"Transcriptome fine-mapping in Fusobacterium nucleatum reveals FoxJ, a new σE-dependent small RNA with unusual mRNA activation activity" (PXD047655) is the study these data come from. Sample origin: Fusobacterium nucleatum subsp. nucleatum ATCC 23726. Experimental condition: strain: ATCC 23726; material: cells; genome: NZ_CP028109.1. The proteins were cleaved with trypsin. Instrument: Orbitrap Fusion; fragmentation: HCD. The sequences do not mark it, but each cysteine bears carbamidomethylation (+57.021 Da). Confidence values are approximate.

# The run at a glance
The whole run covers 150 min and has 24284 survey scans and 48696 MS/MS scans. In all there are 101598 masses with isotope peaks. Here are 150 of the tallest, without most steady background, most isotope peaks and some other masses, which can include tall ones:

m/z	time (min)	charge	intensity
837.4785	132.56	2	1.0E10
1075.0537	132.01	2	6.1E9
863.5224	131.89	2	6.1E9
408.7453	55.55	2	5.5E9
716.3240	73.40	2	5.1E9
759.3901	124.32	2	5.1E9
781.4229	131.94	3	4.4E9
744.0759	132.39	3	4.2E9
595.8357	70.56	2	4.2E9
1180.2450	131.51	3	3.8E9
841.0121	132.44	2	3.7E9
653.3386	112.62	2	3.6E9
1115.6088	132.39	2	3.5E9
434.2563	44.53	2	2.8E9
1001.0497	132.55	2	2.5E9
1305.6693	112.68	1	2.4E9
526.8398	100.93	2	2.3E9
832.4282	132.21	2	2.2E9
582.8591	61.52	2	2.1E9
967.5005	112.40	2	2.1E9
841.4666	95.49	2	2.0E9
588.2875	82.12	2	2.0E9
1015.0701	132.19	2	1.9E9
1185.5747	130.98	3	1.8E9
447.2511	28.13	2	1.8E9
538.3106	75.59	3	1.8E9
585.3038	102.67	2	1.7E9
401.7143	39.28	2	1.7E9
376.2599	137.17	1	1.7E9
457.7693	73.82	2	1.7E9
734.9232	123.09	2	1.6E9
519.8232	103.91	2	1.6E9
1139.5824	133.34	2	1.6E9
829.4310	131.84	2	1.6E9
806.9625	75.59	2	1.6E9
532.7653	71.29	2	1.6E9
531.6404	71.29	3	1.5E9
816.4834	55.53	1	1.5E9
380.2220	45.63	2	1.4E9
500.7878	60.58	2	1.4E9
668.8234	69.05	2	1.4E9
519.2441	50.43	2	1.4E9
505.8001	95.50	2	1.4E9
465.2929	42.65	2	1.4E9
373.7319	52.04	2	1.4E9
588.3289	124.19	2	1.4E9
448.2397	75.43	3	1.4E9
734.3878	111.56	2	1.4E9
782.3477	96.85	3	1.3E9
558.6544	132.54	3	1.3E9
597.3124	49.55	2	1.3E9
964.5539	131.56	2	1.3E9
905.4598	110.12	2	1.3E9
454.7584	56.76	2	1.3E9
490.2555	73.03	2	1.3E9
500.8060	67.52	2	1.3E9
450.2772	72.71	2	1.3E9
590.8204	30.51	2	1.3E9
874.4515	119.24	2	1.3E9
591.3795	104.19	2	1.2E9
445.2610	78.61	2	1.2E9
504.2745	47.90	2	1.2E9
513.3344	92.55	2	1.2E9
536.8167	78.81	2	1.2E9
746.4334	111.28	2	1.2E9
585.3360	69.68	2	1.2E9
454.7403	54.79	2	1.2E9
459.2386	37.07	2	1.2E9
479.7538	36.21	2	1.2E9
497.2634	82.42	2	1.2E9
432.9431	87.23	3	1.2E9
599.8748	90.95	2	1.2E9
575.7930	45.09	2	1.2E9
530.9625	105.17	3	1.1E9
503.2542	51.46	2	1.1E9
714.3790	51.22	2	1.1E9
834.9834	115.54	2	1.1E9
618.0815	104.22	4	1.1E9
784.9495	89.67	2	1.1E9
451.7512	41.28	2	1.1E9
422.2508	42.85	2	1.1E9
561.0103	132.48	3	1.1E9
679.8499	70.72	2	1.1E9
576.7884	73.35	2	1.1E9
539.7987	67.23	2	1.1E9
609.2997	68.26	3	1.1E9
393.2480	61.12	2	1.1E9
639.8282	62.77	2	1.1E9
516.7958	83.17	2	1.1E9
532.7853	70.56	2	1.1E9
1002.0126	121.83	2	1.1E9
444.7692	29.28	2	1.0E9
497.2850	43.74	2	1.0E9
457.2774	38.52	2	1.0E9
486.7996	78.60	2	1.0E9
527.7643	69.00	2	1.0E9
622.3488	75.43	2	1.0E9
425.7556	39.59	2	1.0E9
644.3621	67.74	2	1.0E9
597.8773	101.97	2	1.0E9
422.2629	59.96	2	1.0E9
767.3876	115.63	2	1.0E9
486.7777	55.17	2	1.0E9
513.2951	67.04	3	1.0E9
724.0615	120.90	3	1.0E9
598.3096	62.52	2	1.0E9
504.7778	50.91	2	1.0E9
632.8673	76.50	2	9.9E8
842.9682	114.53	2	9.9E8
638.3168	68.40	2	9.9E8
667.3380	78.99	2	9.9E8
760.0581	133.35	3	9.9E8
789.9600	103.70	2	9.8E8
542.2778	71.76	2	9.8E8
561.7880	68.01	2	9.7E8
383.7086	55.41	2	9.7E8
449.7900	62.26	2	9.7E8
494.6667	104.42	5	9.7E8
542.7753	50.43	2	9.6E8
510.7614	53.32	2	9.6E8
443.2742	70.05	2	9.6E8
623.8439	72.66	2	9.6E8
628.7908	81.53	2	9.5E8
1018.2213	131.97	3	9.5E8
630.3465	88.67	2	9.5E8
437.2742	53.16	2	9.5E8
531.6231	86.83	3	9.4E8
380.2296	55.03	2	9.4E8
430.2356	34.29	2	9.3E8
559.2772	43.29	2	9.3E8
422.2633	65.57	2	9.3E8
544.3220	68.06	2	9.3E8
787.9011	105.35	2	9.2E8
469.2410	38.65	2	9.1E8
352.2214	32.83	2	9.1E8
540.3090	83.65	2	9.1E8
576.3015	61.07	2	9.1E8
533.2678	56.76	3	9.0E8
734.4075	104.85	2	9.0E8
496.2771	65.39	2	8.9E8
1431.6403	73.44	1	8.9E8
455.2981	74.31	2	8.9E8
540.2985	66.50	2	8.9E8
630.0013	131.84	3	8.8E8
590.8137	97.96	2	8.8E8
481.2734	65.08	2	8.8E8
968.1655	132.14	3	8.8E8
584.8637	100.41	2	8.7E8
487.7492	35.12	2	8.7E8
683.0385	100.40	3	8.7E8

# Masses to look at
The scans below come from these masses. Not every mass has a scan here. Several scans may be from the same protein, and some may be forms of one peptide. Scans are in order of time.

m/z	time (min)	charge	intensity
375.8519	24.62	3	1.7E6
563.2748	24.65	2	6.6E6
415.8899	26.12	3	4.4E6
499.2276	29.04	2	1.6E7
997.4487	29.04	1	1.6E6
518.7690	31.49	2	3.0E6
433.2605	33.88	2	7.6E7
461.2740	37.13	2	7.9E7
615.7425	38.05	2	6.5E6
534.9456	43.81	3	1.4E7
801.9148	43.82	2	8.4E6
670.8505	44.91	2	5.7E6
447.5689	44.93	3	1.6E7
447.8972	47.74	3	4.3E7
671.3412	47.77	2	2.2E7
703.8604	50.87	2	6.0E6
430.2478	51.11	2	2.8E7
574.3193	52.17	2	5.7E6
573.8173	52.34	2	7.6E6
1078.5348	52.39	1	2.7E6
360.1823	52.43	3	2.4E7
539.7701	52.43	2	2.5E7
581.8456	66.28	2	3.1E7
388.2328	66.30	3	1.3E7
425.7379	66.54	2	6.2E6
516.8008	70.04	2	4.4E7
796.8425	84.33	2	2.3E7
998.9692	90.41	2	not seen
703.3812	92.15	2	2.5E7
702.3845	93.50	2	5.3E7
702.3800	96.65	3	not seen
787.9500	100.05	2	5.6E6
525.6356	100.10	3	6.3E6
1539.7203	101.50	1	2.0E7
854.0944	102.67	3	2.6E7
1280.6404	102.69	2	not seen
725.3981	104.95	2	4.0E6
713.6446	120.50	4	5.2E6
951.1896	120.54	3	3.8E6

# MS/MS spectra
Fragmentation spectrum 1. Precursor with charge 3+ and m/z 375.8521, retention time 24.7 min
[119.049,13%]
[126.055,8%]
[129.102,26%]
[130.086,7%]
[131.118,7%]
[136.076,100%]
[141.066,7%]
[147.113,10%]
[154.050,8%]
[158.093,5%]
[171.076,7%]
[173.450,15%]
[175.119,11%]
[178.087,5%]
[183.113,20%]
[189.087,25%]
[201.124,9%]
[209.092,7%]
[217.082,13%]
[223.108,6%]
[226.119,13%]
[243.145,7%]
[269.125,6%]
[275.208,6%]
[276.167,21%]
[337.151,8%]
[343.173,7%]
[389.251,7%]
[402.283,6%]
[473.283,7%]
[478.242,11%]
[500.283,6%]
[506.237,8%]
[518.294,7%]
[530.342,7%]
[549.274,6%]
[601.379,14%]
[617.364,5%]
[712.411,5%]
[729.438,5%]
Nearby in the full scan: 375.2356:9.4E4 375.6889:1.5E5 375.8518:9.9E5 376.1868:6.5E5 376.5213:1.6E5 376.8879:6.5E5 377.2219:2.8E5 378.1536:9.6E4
Suggested sequence: YSEEVENKK (confidence 0.99)
Peak labels:
129.10	y1-H2O
130.09	y1-NH3
136.08	immonium Y
147.11	y1
223.11	a2
275.21	y2
389.25	y3
500.28	y4-H2O
518.29	y4
617.36	y5

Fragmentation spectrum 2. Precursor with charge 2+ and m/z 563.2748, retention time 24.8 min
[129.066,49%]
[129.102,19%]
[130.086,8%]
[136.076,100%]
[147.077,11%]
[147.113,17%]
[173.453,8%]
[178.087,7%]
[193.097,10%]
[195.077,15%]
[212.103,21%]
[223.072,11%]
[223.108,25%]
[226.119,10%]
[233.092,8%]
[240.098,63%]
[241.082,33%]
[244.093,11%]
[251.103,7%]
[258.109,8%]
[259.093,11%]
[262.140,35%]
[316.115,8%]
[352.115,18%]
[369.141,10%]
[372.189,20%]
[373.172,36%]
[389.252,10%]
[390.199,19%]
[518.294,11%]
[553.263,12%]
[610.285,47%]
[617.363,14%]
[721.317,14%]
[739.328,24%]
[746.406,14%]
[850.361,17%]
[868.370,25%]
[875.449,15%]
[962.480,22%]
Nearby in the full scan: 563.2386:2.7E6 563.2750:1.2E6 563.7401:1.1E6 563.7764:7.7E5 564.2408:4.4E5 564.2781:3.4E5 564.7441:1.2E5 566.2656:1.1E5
Same neutral mass as scan 1, at another charge and at about the same time. The peaks in common include that scan's y1, y3, y4 and y5.
Suggested sequence: YSEEVENKK (confidence 0.99)
Peak labels:
129.10	y1-H2O
130.09	y1-NH3
136.08	immonium Y
147.11	y1
223.11	a2
233.09	b2-H2O
251.10	b2
372.19	internal ENK
389.25	y3
518.29	y4
617.36	y5
746.41	y6
875.45	y7
962.48	y8

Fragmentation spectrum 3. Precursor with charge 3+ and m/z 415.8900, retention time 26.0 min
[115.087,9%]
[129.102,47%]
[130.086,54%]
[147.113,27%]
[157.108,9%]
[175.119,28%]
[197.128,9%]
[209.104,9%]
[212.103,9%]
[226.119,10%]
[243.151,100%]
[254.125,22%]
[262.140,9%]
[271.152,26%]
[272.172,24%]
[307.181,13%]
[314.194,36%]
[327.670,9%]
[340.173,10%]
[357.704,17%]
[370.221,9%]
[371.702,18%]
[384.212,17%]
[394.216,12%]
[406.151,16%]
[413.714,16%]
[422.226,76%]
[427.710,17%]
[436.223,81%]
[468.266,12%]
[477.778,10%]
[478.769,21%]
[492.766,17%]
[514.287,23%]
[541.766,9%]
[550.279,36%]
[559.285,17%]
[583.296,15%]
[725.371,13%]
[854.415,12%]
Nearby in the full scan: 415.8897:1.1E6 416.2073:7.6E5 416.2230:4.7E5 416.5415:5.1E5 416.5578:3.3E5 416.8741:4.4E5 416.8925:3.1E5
Suggested sequence: RNVSREELDK (confidence 0.99)
Peak labels:
129.10	y1-H2O
130.09	y1-NH3
147.11	y1
254.13	b2-NH3
262.14	y2
271.15	b2
307.18	b5^2
370.22	b3
371.70	b6^2
427.71	b7-NH3^2
436.22	b7^2
492.77	b8^2
541.77	b9-NH3^2
550.28	b9^2
725.37	b6-NH3
854.42	b7-NH3

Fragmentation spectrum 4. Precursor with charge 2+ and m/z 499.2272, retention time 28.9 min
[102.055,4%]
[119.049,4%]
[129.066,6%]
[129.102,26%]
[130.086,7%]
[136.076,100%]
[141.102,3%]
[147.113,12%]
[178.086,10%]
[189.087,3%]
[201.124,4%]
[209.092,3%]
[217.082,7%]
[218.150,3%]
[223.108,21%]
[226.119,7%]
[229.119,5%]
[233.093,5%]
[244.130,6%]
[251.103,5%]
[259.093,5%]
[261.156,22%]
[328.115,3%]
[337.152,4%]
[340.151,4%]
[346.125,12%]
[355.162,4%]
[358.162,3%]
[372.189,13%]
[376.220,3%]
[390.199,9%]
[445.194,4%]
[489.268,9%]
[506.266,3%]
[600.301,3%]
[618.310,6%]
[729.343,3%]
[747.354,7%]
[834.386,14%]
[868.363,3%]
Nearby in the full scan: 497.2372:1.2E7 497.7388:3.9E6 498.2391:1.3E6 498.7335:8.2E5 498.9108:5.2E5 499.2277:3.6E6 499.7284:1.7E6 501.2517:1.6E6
Against scan 1, this peptide measures about 128.09 Da lighter. The peaks in common include scan 1's y1. Moved by the same mass: scan 1's y3 to 261.16 (y2 here), y4 to 390.20 (y3 here), y5 to 489.27 (y4 here).
Suggested sequence: YSEEVENK (confidence 0.99)
Peak labels:
102.06	immonium E
129.10	y1-H2O
130.09	y1-NH3
136.08	immonium Y
147.11	y1
189.09	internal SE-CO
201.12	internal EV-CO
217.08	internal SE
223.11	a2
229.12	internal EV
233.09	b2-H2O
244.13	y2-NH3
251.10	b2
259.09	internal EE
261.16	y2
328.12	internal SEE-H2O
340.15	internal EEV-H2O
346.13	internal SEE
358.16	internal EEV
372.19	y3-H2O
390.20	y3
445.19	internal SEEV
489.27	y4
600.30	y5-H2O
618.31	y5
729.34	y6-H2O
747.35	y6
834.39	y7

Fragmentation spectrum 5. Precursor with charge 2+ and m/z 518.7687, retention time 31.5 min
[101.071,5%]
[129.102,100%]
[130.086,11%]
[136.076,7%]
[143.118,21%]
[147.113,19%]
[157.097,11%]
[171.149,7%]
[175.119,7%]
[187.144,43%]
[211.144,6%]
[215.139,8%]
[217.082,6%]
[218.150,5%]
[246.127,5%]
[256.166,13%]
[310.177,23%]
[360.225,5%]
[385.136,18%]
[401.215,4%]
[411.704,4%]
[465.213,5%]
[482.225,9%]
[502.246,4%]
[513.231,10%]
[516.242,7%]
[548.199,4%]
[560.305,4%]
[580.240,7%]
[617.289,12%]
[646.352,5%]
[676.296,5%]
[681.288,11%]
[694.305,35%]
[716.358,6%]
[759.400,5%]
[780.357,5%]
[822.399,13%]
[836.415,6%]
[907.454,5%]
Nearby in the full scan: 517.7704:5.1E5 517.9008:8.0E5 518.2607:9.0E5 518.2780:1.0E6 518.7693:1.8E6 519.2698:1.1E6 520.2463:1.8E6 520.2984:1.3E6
Suggested sequence: TIKPN[Deamidated]GDYK (confidence 0.98)
Peak labels:
129.10	y1-H2O
130.09	y1-NH3
136.08	immonium Y
147.11	y1
187.14	a2
215.14	b2
310.18	y2
385.14	internal PN[Deamidated]GD
411.70	y7^2
482.23	y4
548.20	internal PN[Deamidated]GDY
676.30	y6-H2O
694.31	y6
822.40	y7

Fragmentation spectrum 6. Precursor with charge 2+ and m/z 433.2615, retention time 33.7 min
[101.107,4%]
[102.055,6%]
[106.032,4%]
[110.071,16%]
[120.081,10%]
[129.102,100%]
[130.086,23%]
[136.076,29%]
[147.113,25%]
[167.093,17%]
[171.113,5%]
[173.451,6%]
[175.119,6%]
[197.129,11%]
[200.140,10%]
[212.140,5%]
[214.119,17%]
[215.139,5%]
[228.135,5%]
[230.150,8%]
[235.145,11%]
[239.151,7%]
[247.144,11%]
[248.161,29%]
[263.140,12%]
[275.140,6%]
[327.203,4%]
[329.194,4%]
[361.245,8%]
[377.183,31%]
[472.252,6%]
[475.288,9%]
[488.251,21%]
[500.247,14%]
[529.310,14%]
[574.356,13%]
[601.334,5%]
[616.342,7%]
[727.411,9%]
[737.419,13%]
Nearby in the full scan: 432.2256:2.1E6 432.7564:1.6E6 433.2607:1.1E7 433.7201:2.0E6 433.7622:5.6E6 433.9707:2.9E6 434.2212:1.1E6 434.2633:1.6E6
Suggested sequence: KYVNITK (confidence 0.99)
Peak labels:
101.11	a1
129.10	y1-H2O
130.09	y1-NH3
136.08	immonium Y
147.11	y1
230.15	y2-H2O
248.16	y2
275.14	b2-NH3
327.20	internal VNI
361.25	y3
377.18	internal YVN
475.29	y4
488.25	b4-NH3
574.36	y5
601.33	b5-NH3
737.42	y6

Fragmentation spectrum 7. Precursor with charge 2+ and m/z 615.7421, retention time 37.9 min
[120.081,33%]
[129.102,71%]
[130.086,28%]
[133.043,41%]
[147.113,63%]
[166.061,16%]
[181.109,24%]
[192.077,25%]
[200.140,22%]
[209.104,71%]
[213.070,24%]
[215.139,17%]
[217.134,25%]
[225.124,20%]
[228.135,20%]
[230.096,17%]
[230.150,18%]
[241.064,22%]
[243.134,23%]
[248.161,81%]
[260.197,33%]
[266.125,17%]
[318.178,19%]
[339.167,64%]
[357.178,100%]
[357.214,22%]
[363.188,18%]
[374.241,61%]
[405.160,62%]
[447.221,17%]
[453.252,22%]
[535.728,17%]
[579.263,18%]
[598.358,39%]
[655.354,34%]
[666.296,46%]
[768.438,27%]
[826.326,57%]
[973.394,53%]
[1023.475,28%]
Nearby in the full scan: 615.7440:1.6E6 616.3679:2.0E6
Suggested sequence: CPFCSSEDTK (confidence 0.99)
Peak labels:
120.08	immonium F
129.10	y1-H2O
130.09	y1-NH3
133.04	a1
147.11	y1
230.10	a2
230.15	y2-H2O
248.16	y2
363.19	y3
405.16	b3
535.73	y9^2
579.26	y5
666.30	y6
826.33	y7
973.39	y8
Likely also present: AHGFDSAVEGNK, 2+, precursor 616.29. Ions: b2 209.10, b3 266.13, y3 318.18, y4 447.22, y10 1023.48

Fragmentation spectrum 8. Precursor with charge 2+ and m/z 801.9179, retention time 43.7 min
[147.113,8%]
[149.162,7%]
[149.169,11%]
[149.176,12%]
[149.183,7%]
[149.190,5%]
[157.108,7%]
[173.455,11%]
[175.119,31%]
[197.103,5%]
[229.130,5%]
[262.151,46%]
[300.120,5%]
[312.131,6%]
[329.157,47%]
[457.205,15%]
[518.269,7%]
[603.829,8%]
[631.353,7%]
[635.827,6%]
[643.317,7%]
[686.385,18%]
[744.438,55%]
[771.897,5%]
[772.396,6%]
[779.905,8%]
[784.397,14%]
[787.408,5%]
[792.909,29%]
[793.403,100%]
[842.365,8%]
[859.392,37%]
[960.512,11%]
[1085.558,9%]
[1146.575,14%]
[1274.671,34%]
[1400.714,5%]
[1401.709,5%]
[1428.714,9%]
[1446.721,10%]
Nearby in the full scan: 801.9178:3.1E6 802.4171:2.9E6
Suggested sequence: RGDKGETDLLGGSAAR (confidence 0.99)
Peak labels:
157.11	y1-H2O
175.12	y1
197.10	b2-NH3
229.13	y2-NH3
312.13	b3-NH3
329.16	b3
518.27	y6
631.35	y7
643.32	b6
744.44	y8
792.91	prec-H2O^2
793.40	prec-NH3^2
842.37	b8-NH3
859.39	b8
960.51	y10
1085.56	b10
1146.58	y12
1274.67	y13
1400.71	a15
1401.71	a15 iso1
1428.71	b15
1446.72	y15

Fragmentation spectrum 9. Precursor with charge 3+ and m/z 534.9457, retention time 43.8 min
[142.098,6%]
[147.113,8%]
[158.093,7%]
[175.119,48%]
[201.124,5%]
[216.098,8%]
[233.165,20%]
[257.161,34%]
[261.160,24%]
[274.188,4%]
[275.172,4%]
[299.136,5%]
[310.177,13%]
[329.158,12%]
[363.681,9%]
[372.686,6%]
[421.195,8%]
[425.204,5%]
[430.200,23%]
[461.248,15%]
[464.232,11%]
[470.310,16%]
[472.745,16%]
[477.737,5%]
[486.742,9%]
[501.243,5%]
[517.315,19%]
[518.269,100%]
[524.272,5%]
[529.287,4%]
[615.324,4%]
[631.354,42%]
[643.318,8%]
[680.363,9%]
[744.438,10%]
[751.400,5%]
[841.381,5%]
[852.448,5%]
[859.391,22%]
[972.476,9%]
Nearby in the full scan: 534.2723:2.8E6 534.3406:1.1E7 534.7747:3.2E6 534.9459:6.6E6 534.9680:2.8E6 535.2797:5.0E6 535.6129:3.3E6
Same neutral mass as scan 8, in a different charge state and at about the same time. The peaks in common include scan 8's b3, b6, b8, y1, y6, y7 and y8.
Suggested sequence: RGDKGETDLLGGSAAR (confidence 0.99)
Peak labels:
158.09	y1-NH3
175.12	y1
216.10	internal GSA
329.16	b3
363.68	b7-H2O^2
372.69	b7^2
421.20	b8-H2O^2
430.20	b8^2
461.25	y5
477.74	b9-H2O^2
486.74	b9^2
501.24	y6-NH3
518.27	y6
615.32	a6
631.35	y7
643.32	b6
744.44	y8
841.38	b8-H2O
859.39	b8
972.48	b9

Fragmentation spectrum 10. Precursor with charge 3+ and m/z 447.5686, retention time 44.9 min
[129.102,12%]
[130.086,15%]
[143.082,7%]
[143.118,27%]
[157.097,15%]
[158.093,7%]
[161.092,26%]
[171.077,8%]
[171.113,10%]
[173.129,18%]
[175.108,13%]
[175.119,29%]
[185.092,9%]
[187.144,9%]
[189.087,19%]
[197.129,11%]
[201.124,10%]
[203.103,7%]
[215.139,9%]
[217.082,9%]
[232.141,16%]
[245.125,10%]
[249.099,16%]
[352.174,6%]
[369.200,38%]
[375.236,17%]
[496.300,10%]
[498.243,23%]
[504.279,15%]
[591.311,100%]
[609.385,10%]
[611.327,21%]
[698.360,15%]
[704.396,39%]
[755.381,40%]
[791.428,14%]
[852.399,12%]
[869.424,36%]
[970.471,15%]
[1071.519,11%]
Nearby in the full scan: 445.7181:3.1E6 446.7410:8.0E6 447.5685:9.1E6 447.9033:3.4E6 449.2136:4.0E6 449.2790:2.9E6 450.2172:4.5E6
Suggested sequence: VGITTNGSLEHGR (confidence 0.99)
Peak labels:
129.10	a2
143.12	internal GI-CO
157.10	b2
158.09	y1-NH3
171.11	internal GI
173.13	internal SL-CO
175.11	internal TT-CO
175.12	y1
185.09	internal TT-H2O
187.14	internal IT-CO
197.13	internal IT-H2O
201.12	internal SL
203.10	internal TT
215.14	internal IT
232.14	y2
352.17	y3-NH3
369.20	y3
498.24	y4
611.33	y5
698.36	y6
755.38	y7
852.40	y8-NH3
869.42	y8
970.47	y9
1071.52	y10

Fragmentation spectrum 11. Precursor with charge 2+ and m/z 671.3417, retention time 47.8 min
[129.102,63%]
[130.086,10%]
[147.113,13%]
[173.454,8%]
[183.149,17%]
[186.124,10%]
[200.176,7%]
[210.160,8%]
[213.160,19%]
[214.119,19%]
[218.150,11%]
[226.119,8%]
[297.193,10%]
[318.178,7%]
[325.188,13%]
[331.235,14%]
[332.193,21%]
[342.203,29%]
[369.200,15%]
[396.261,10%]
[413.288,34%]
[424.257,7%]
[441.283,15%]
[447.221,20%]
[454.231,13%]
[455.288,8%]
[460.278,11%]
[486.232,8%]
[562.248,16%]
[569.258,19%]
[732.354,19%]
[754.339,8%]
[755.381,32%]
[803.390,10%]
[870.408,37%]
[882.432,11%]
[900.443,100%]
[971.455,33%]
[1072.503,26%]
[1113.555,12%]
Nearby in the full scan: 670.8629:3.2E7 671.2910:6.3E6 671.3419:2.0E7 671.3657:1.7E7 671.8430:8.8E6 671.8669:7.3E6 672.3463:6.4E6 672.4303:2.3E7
Compared with scan 10, this peptide measures about 0.98 Da heavier. Recurring here: that scan's y3 and y7. Shifted by that mass: scan 10's y8 to 870.41, y9 to 971.46, y10 to 1072.50.
Suggested sequence: VGITTN[Deamidated]GSLEHGR (confidence 0.90)
Peak labels:
129.10	a2
369.20	y3
486.23	y9^2
755.38	y7
870.41	y8
971.46	y9
1072.50	y10

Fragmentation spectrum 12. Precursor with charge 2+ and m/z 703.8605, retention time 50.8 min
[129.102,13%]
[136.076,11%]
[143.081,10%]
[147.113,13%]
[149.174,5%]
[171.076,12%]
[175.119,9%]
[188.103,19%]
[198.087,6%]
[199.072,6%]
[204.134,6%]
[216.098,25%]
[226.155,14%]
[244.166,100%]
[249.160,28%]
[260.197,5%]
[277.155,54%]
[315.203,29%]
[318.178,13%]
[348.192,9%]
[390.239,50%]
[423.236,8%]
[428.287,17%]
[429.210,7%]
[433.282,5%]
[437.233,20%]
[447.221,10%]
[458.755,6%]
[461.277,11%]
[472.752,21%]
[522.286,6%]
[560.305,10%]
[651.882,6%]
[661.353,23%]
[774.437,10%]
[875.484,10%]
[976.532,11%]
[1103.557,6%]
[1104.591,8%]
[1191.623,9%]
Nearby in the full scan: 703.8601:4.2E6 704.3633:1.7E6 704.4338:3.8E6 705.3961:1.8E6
Suggested sequence: NTSGATTITLENGK (confidence 0.99)
Peak labels:
129.10	y1-H2O
147.11	y1
188.10	a2
198.09	b2-H2O
199.07	b2-NH3
204.13	y2
216.10	b2
318.18	y3
429.21	y4-H2O
447.22	y4
560.31	y5
661.35	y6
774.44	y7
875.48	y8
976.53	y9
1104.59	y11
1191.62	y12

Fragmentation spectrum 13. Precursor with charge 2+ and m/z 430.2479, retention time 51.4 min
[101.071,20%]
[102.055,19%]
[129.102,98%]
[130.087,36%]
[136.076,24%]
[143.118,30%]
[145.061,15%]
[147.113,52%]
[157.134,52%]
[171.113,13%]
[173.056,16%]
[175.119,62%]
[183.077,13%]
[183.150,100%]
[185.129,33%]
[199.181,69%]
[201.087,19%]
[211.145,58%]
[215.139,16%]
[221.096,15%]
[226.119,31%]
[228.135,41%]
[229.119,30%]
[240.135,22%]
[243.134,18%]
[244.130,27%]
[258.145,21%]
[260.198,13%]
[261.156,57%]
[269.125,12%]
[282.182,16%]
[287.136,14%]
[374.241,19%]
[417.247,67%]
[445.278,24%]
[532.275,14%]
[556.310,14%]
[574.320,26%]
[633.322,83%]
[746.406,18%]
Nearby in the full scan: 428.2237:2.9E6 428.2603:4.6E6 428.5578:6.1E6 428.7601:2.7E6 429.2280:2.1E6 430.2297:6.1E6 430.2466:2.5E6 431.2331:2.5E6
Suggested sequence: IITDIER (confidence 0.98)
Peak labels:
102.06	immonium E
175.12	y1
199.18	a2
287.14	y2-NH3
417.25	y3
532.28	y4
633.32	y5
746.41	y6

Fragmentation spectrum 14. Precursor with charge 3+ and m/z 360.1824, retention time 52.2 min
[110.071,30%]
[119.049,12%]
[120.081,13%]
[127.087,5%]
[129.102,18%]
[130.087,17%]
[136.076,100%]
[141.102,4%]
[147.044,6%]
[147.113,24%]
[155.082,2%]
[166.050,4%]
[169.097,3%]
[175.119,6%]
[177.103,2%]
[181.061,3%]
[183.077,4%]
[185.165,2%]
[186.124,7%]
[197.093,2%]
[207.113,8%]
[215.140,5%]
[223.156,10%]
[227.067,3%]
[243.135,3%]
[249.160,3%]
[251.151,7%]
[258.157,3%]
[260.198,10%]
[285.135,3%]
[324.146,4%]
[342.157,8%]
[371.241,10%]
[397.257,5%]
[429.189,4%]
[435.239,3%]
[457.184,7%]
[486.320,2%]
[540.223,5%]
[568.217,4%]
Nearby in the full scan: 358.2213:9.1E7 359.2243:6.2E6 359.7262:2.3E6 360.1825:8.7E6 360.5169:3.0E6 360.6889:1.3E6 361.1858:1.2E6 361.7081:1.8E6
Suggested sequence: YAQDGFHIK (confidence 0.90)
Peak labels:
110.07	immonium H
120.08	immonium F
129.10	y1-H2O
130.09	y1-NH3
136.08	immonium Y
147.11	y1
207.11	a2
223.16	internal HI-CO
251.15	internal HI
260.20	y2
285.14	internal FH
342.16	internal GFH
397.26	y3
457.18	internal DGFH

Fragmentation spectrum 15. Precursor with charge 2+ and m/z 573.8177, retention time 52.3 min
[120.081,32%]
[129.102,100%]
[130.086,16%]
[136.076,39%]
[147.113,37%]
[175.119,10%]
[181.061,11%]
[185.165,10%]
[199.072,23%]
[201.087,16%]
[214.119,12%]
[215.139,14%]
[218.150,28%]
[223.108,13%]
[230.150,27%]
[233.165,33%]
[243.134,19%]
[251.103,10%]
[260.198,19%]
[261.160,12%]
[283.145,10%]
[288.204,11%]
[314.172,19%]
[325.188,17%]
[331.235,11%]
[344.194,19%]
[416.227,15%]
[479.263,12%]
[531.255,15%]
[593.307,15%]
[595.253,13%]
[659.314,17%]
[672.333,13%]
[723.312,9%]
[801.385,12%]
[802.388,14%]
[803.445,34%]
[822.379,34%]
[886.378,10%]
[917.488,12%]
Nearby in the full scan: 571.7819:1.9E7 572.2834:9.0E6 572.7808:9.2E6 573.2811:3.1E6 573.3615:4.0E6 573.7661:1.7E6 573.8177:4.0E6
Suggested sequence: TKNPLNFNAK (confidence 0.99)
Peak labels:
120.08	immonium F
129.10	y1-H2O
130.09	y1-NH3
147.11	y1
218.15	y2
230.15	b2
325.19	internal NPL
344.19	b3
479.26	y4
593.31	y5
803.45	y7
917.49	y8

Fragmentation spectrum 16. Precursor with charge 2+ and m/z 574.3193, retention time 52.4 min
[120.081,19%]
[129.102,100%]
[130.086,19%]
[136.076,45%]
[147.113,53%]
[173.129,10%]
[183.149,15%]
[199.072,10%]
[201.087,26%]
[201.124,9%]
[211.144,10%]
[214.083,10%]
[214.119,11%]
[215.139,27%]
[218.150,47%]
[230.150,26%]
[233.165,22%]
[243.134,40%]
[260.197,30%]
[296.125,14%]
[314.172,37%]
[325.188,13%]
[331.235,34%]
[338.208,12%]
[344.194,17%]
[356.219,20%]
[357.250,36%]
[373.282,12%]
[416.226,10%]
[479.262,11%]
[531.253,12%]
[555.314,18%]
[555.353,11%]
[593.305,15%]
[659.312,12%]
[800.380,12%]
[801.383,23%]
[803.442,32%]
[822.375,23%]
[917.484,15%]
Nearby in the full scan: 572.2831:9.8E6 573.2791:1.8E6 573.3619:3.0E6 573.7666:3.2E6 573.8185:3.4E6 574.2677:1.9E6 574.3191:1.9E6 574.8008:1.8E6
Suggested sequence: TKNPLNFNAK with an M+1 precursor (confidence 0.99)
Peak labels:
120.08	immonium F
129.10	y1-H2O
130.09	y1-NH3
147.11	y1
201.12	y2-NH3
218.15	y2
230.15	b2
325.19	internal NPL
344.19	b3
479.26	y4
593.31	y5
803.44	y7
917.48	y8

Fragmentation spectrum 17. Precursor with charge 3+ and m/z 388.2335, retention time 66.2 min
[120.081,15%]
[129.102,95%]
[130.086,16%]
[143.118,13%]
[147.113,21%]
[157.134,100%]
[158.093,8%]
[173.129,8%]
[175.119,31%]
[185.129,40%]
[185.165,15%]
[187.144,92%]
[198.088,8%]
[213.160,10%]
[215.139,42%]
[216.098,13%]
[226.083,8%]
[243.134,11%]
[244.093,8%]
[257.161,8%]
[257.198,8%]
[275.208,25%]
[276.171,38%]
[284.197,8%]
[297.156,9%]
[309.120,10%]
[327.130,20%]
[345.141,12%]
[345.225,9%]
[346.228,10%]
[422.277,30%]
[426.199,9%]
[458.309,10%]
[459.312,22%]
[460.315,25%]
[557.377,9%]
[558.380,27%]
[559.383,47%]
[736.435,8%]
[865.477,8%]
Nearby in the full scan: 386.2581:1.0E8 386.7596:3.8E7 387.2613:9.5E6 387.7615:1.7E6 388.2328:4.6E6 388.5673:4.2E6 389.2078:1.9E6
Suggested sequence: IALENTVFKK (confidence 0.99)
Peak labels:
120.08	immonium F
129.10	y1-H2O
130.09	y1-NH3
147.11	y1
157.13	a2
185.13	b2
257.20	y2-H2O
275.21	y2
327.13	internal ENT-H2O
345.14	internal ENT
422.28	y3
736.44	y6
865.48	y7

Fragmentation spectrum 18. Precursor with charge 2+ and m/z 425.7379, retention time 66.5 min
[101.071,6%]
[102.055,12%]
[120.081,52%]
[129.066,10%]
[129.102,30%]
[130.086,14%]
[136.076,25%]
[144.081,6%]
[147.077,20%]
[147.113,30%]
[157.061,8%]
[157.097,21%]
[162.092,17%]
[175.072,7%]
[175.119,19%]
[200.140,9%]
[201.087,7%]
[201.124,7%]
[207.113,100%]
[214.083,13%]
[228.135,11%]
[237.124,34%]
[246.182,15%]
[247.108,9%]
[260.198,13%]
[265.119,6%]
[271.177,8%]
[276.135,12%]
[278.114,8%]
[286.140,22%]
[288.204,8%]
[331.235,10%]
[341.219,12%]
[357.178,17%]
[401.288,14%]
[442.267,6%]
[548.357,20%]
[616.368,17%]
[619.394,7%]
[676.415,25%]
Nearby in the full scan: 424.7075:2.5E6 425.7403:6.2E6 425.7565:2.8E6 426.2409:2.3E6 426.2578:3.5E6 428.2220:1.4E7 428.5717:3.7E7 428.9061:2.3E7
Suggested sequence: SFGVEALK (confidence 0.99)
Peak labels:
102.06	immonium E
120.08	immonium F
129.10	y1-H2O
130.09	y1-NH3
147.11	y1
207.11	a2
260.20	y2
286.14	internal GVE
331.24	y3
357.18	internal GVEA
442.27	y4-H2O
616.37	y6
Likely also present: SSGAFLIR, 2+, precursor 425.74. Ions: b2 175.07, y1 175.12, y2 288.20, y3 401.29, y4 548.36, y5 619.39, y6 676.42

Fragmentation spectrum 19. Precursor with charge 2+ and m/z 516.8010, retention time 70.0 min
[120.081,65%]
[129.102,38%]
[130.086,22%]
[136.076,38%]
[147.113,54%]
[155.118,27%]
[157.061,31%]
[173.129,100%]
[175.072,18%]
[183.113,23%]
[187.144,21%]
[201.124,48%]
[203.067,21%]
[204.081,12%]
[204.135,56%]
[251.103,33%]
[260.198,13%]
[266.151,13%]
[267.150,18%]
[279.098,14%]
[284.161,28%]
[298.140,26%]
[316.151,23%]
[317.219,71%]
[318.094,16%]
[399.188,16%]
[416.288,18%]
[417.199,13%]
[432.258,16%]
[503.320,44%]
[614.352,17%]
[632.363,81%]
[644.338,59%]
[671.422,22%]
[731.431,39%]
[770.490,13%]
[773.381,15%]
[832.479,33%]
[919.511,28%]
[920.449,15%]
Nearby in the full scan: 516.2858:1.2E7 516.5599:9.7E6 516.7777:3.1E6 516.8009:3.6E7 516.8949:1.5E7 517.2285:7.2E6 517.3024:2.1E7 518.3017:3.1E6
Suggested sequence: LSTVESVLGK (confidence 0.99)
Peak labels:
129.10	y1-H2O
130.09	y1-NH3
147.11	y1
173.13	a2
183.11	b2-H2O
201.12	b2
204.14	y2
284.16	b3-H2O
298.14	internal VES-H2O
316.15	internal VES
317.22	y3
416.29	y4
417.20	internal STVE
503.32	y5
614.35	y6-H2O
632.36	y6
731.43	y7
832.48	y8
919.51	y9

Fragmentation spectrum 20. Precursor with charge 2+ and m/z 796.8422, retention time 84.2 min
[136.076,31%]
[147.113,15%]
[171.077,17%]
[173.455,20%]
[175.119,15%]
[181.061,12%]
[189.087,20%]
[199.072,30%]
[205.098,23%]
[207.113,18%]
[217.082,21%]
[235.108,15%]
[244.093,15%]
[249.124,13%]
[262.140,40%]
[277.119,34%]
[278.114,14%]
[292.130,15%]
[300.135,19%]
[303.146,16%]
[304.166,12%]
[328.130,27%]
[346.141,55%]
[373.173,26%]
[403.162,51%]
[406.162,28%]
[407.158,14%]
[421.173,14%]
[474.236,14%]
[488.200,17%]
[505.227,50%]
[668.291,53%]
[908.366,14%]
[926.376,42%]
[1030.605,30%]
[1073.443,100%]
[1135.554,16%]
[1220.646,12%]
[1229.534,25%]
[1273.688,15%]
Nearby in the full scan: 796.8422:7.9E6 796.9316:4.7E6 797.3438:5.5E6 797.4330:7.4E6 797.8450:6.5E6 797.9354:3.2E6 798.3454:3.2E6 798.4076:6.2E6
Suggested sequence: ESFGVFEEYNEDK (confidence 0.99)
Peak labels:
136.08	immonium Y
147.11	y1
189.09	a2
199.07	b2-H2O
205.10	internal FG
207.11	internal SF-CO
217.08	b2
235.11	internal SF
244.09	internal NE
249.12	internal FE-CO
262.14	y2
277.12	internal FE
278.11	internal YN
292.13	internal SFG
304.17	internal FGV
346.14	b3-H2O
373.17	y3-H2O
403.16	b4-H2O
406.16	internal FEE
407.16	internal EYN
421.17	b4
488.20	y4-NH3
505.23	y4
668.29	y5
908.37	y7-H2O
926.38	y7
1073.44	y8
1229.53	y10

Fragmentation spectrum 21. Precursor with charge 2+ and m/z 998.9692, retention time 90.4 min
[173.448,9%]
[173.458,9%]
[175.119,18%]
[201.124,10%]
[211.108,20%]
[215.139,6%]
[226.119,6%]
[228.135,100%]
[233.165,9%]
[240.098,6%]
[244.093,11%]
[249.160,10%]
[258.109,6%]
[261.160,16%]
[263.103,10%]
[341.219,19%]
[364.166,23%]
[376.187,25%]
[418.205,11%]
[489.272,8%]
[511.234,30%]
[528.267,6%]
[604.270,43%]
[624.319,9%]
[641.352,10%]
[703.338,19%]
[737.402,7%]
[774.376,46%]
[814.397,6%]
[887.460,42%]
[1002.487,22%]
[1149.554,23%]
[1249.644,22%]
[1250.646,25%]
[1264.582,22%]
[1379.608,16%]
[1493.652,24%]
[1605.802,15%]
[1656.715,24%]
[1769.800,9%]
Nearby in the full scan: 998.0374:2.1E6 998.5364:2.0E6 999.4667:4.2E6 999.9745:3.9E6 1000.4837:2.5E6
Suggested sequence: VQIYNDDFDIAVGENER (confidence 0.99)
Peak labels:
175.12	y1
211.11	b2-NH3
228.14	b2
244.09	internal EN
263.10	internal DF
341.22	b3
376.19	internal FDI
418.21	y3
604.27	y5
703.34	y6
774.38	y7
887.46	y8
1002.49	y9
1149.55	y10
1264.58	y11
1379.61	y12
1493.65	y13
1656.72	y14
1769.80	y15

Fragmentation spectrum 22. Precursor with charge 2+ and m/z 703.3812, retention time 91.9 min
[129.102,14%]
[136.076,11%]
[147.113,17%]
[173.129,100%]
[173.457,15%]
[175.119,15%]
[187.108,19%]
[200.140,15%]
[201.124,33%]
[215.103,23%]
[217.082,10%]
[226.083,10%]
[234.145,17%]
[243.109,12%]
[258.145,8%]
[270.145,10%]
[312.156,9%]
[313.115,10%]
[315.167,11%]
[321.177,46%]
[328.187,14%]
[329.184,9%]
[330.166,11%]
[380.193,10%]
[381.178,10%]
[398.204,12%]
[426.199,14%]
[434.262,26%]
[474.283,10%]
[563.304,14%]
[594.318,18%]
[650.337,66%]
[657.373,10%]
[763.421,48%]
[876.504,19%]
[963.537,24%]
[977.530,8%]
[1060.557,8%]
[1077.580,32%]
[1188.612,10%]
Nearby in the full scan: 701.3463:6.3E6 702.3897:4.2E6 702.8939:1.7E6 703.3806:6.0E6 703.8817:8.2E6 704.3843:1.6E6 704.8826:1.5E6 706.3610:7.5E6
Suggested sequence: SLQNSLISEISSK (confidence 0.99)
Peak labels:
129.10	y1-H2O
147.11	y1
173.13	a2
201.12	b2
217.08	internal SE
234.15	y2
243.11	internal QN
312.16	b3-NH3
315.17	internal NSL
321.18	y3
329.18	b3
330.17	internal ISE
426.20	b4-NH3
434.26	y4
563.30	y5
594.32	y11-H2O^2
650.34	y6
763.42	y7
876.50	y8
963.54	y9
1060.56	y10-NH3
1077.58	y10
1188.61	y11-NH3

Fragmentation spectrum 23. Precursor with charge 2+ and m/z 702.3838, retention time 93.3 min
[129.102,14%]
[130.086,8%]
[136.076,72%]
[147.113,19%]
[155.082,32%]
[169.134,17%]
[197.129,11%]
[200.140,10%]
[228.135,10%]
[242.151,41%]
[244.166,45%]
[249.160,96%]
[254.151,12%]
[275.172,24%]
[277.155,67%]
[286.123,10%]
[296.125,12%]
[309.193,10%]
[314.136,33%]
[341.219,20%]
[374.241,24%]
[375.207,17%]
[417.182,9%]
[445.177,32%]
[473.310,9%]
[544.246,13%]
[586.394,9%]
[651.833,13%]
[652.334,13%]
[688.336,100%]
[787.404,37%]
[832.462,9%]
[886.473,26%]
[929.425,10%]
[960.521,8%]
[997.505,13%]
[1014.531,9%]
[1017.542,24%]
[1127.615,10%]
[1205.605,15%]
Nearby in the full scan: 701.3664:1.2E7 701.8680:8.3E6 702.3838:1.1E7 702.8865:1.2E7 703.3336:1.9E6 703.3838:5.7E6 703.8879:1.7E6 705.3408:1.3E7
Suggested sequence: YLLQVVPSEMPK (confidence 0.99)
Peak labels:
129.10	y1-H2O
130.09	y1-NH3
136.08	immonium Y
147.11	y1
169.13	internal VP-CO
197.13	internal VP
200.14	internal QV-CO
228.14	internal QV
242.15	internal LQ
244.17	y2
249.16	a2
277.16	b2
296.13	internal PSE-H2O
314.14	internal PSE
341.22	internal LQV
375.21	y3
445.18	internal PSEM
688.34	y6
787.40	y7
886.47	y8
997.51	y9-NH3
1014.53	y9
1127.62	y10

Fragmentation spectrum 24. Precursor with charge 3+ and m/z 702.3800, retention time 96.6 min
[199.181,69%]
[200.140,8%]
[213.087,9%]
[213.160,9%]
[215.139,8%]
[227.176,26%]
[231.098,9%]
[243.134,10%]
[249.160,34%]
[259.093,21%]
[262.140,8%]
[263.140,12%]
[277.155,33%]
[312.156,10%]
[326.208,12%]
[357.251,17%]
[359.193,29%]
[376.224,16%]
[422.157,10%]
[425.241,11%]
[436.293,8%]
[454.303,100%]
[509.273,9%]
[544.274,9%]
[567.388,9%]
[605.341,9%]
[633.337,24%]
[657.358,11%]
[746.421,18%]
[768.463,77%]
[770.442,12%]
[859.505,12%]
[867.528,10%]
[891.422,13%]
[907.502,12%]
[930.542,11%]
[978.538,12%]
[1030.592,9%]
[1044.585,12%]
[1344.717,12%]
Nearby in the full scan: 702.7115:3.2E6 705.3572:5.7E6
Suggested sequence: LLEEYIDEYNQKLPPLK (confidence 0.90)
Peak labels:
199.18	a2
227.18	b2
357.25	y3
422.16	internal EEY
436.29	y4-H2O
454.30	y4
567.39	y5
1344.72	y11

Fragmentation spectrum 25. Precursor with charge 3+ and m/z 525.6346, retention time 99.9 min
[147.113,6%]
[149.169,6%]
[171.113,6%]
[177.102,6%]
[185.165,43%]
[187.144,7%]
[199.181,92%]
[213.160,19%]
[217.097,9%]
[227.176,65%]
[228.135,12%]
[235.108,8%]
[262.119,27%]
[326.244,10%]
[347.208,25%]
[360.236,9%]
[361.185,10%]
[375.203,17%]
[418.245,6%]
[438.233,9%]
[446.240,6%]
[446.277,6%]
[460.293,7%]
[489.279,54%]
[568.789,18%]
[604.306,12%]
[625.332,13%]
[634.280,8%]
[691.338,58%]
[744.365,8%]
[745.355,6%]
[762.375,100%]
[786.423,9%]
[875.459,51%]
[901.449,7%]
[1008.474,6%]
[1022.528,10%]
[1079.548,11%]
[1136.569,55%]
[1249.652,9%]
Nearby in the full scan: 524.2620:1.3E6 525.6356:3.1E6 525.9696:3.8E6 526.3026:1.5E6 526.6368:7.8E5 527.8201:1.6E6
Suggested sequence: LLVLGGFLASDERGK (confidence 0.99)
Peak labels:
147.11	y1
171.11	internal LG
185.17	internal LV-CO
199.18	a2
213.16	internal LV
227.18	b2
228.14	internal LGG
262.12	internal GGF
326.24	b3
360.24	y3
375.20	internal LGGF
438.23	y8^2
489.28	y4
568.79	y11^2
604.31	y5
625.33	y12^2
691.34	y6
744.37	y7-H2O
745.36	y7-NH3
762.38	y7
875.46	y8
1022.53	y9
1079.55	y10
1136.57	y11
1249.65	y12

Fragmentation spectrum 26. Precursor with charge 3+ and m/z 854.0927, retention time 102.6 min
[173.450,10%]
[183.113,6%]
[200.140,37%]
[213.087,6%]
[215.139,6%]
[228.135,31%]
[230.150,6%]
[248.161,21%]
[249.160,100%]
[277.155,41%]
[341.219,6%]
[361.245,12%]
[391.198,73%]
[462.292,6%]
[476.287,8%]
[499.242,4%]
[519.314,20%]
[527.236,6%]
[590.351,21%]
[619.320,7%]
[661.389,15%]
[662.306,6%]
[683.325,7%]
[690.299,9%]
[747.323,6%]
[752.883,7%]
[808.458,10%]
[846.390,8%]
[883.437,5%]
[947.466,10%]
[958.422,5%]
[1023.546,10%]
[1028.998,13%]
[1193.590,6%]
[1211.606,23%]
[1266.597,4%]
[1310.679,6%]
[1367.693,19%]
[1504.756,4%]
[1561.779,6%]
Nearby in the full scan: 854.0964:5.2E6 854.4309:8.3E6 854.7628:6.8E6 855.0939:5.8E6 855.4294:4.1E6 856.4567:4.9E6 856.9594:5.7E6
Suggested sequence: YINIYGAGFGHGVGMSQFAAGTLTK (confidence 0.99)
Peak labels:
200.14	internal IN-CO
215.14	internal TL
228.14	internal IN
230.15	y2-H2O
248.16	y2
249.16	a2
277.16	b2
341.22	internal INI
361.25	y3
391.20	b3
462.29	y4
519.31	y5
590.35	y6
661.39	y7
752.88	y15^2
808.46	y8
883.44	y18^2
947.47	y20^2
1023.55	y10
1029.00	y21^2
1211.61	y12
1310.68	y13
1367.69	y14
1504.76	y15
1561.78	y16

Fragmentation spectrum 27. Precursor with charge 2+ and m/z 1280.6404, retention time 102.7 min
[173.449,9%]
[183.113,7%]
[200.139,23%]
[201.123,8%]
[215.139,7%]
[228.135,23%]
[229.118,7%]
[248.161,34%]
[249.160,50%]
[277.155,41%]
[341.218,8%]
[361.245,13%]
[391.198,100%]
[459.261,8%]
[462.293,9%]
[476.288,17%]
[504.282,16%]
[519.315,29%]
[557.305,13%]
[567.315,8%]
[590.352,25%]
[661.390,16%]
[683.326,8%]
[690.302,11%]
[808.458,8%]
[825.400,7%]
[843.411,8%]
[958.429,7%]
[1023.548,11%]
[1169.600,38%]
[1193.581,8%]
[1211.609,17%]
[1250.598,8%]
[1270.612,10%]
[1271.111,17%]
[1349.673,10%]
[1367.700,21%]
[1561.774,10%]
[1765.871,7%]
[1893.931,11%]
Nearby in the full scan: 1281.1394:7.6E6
Same neutral mass as scan 26, at another charge and at about the same time. The peaks in common include scan 26's y5, y6, y7, y8, y10, y12, y14 and y16.
Suggested sequence: YINIYGAGFGHGVGMSQFAAGTLTK (confidence 0.99)
Peak labels:
200.14	internal IN-CO
215.14	internal TL
228.14	internal IN
248.16	y2
249.16	a2
277.16	b2
341.22	internal INI
361.25	y3
391.20	b3
462.29	y4
476.29	a4
504.28	b4
519.32	y5
590.35	y6
661.39	y7
808.46	y8
1023.55	y10
1193.58	b11
1211.61	y12
1250.60	b12
1349.67	b13
1367.70	y14
1561.77	y16
1765.87	y18
1893.93	y20

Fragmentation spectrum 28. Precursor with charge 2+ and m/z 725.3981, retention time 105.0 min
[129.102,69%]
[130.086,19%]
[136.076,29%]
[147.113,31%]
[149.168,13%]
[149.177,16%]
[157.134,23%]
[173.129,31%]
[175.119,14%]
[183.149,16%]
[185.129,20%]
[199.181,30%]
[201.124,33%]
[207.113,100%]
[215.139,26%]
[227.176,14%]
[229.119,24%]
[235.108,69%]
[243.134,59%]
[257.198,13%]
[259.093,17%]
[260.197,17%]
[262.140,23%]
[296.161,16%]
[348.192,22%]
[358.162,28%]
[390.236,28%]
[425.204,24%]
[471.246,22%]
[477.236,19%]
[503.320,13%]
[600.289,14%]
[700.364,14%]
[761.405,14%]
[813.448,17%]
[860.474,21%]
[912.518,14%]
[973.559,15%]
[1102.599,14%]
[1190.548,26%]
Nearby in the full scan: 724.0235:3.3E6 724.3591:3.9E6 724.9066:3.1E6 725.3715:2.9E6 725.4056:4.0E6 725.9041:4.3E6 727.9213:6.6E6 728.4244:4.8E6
Suggested sequence: SFIEIVEEIKKD (confidence 0.99)
Peak labels:
207.11	a2
235.11	b2
262.14	y2
348.19	b3
358.16	internal VEE
390.24	y3
471.25	internal EIVE
477.24	b4
503.32	y4
761.41	y6
860.47	y7
973.56	y8
1102.60	y9

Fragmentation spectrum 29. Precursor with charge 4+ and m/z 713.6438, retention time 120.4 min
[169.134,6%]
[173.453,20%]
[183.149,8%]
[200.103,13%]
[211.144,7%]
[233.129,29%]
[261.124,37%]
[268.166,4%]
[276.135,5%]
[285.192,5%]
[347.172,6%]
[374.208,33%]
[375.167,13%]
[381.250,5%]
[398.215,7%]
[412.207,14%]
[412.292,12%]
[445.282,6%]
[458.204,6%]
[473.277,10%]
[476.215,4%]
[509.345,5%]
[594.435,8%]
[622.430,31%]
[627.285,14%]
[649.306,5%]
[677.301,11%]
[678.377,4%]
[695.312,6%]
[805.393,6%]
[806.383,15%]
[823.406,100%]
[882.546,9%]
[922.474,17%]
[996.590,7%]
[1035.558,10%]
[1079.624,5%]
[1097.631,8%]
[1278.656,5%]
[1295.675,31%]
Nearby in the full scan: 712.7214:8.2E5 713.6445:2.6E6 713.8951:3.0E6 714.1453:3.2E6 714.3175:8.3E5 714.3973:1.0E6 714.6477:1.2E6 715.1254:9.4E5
Suggested sequence: KLGLPLPYNTFGAAIPYLVPVNDNHK (confidence 0.90)
Peak labels:
183.15	internal LP-CO
200.10	internal GAA
211.14	internal LP
233.13	internal PY-CO
261.12	internal PY
268.17	internal GLP
276.14	internal FGA
347.17	internal FGAA
374.21	internal LPY
375.17	internal PYN
381.25	internal LGLP
398.22	y3
412.21	y7^2
412.29	b4
473.28	internal PYLV
476.22	internal PYNT
509.35	b5
594.44	a6
622.43	b6
627.29	y5
677.30	internal PVNDNH
678.38	b13-NH3^2
805.39	y7-H2O
806.38	y7-NH3
823.41	y7
882.55	b8
922.47	y8
996.59	b9
1035.56	y9
1079.62	b10-H2O
1097.63	b10
1278.66	y11-NH3
1295.68	y11

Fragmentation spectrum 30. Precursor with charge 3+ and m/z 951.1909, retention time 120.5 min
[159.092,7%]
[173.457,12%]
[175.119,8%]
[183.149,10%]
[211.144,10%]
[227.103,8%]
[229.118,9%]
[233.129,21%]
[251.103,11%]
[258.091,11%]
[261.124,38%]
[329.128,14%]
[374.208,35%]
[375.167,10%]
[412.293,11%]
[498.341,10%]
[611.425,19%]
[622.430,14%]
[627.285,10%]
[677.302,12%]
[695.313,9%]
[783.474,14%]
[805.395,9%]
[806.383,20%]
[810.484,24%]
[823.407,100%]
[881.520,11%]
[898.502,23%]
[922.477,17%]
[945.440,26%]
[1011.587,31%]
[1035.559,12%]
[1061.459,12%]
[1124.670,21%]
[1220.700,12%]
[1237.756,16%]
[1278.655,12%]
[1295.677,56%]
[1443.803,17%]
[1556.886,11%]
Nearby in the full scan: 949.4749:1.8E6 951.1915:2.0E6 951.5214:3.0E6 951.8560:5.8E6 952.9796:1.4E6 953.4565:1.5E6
Same neutral mass as scan 29, at another charge and at about the same time. The peaks in common include that scan's b4, b6, y5, y7, y8, y9 and y11.
Suggested sequence: KLGLPLPYNTFGAAIPYLVPVNDNHK (confidence 0.90)
Peak labels:
374.21	internal LPY
375.17	internal PYN
412.29	b4
622.43	b6
627.29	y5
677.30	internal PVNDNH
805.40	y7-H2O
806.38	y7-NH3
823.41	y7
922.48	y8
1035.56	y9
1278.66	y11-NH3
1295.68	y11
1443.80	b14
1556.89	b15

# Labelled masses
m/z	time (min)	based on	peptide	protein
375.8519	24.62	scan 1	YSEEVENKK	Corrinoid adenosyltransferase (D5RBQ7)
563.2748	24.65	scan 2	YSEEVENKK	Corrinoid adenosyltransferase (D5RBQ7)
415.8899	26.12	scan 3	RNVSREELDK	nrdR
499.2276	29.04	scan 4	YSEEVENK	Corrinoid adenosyltransferase (D5RBQ7)
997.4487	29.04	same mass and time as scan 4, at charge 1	YSEEVENK	Corrinoid adenosyltransferase (D5RBQ7)
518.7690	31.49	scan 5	TIKPN[Deamidated]GDYK	SpoIID/LytB domain protein (D5RDS9)
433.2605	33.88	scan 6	KYVNITK	Corrinoid adenosyltransferase (D5RBQ7)
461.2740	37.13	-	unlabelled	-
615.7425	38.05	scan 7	CPFCSSEDTK	nrdR
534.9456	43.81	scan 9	RGDKGETDLLGGSAAR	Corrinoid adenosyltransferase (D5RBQ7)
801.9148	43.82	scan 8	RGDKGETDLLGGSAAR	Corrinoid adenosyltransferase (D5RBQ7)
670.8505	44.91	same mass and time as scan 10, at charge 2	VGITTNGSLEHGR	SpoIID/LytB domain protein (D5RDS9)
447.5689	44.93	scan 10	VGITTNGSLEHGR	SpoIID/LytB domain protein (D5RDS9)
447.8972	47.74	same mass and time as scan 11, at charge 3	VGITTN[Deamidated]GSLEHGR	SpoIID/LytB domain protein (D5RDS9)
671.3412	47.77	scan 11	VGITTN[Deamidated]GSLEHGR	SpoIID/LytB domain protein (D5RDS9)
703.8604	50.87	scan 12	NTSGATTITLENGK	SpoIID/LytB domain protein (D5RDS9)
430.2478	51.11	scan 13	IITDIER	nrdR
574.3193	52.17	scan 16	TKNPLNFNAK with an M+1 precursor	SpoIID/LytB domain protein (D5RDS9)
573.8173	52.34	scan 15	TKNPLNFNAK	SpoIID/LytB domain protein (D5RDS9)
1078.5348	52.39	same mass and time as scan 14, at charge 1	YAQDGFHIK	SpoIID/LytB domain protein (D5RDS9)
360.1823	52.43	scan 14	YAQDGFHIK	SpoIID/LytB domain protein (D5RDS9)
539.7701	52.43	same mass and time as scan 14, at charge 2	YAQDGFHIK	SpoIID/LytB domain protein (D5RDS9)
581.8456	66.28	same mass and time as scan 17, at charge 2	IALENTVFKK	SpoIID/LytB domain protein (D5RDS9)
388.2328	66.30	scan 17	IALENTVFKK	SpoIID/LytB domain protein (D5RDS9)
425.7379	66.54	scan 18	SFGVEALK	SpoIID/LytB domain protein (D5RDS9)
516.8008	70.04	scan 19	LSTVESVLGK	SpoIID/LytB domain protein (D5RDS9)
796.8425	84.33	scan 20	ESFGVFEEYNEDK	SpoIID/LytB domain protein (D5RDS9)
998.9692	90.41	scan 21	VQIYNDDFDIAVGENER	SpoIID/LytB domain protein (D5RDS9)
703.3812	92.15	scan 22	SLQNSLISEISSK	nrdR
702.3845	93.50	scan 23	YLLQVVPSEMPK	SpoIID/LytB domain protein (D5RDS9)
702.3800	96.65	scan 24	LLEEYIDEYNQKLPPLK	Corrinoid adenosyltransferase (D5RBQ7)
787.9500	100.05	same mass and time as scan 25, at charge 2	LLVLGGFLASDERGK	Corrinoid adenosyltransferase (D5RBQ7)
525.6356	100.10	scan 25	LLVLGGFLASDERGK	Corrinoid adenosyltransferase (D5RBQ7)
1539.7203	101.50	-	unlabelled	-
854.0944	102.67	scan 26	YINIYGAGFGHGVGMSQFAAGTLTK	SpoIID/LytB domain protein (D5RDS9)
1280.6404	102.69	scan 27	YINIYGAGFGHGVGMSQFAAGTLTK	SpoIID/LytB domain protein (D5RDS9)
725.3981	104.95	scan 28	SFIEIVEEIKKD	nrdR
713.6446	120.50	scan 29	KLGLPLPYNTFGAAIPYLVPVNDNHK	SpoIID/LytB domain protein (D5RDS9)
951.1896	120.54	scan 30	KLGLPLPYNTFGAAIPYLVPVNDNHK	SpoIID/LytB domain protein (D5RDS9)

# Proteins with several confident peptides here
- Scans 1, 2, 4, 6, 8, 9, 24 and 25: 6 peptides of Corrinoid adenosyltransferase (HMPREF0397_0642, D5RBQ7). These scans cover residues 5-11, 16-31, 73-87, 101-117 and 176-184 of its 192 residues.
- Scans 3, 7, 13, 22 and 28: 5 peptides of Transcriptional repressor NrdR (nrdR, Q8R605). These scans cover residues 3-12, 76-105 and 138-149 of its 149 residues.
- Scans 5, 10, 11, 12, 14, 15, 16, 17, 18, 19, 20, 21, 23, 26, 27, 29 and 30: 13 peptides of SpoIID/LytB domain protein (HMPREF0397_1364, D5RDS9). These scans cover residues 28-36, 51-98, 246-270, 288-297, 303-315, 325-341, 346-359, 363-372, 415-434 and 453-461 of its 516 residues.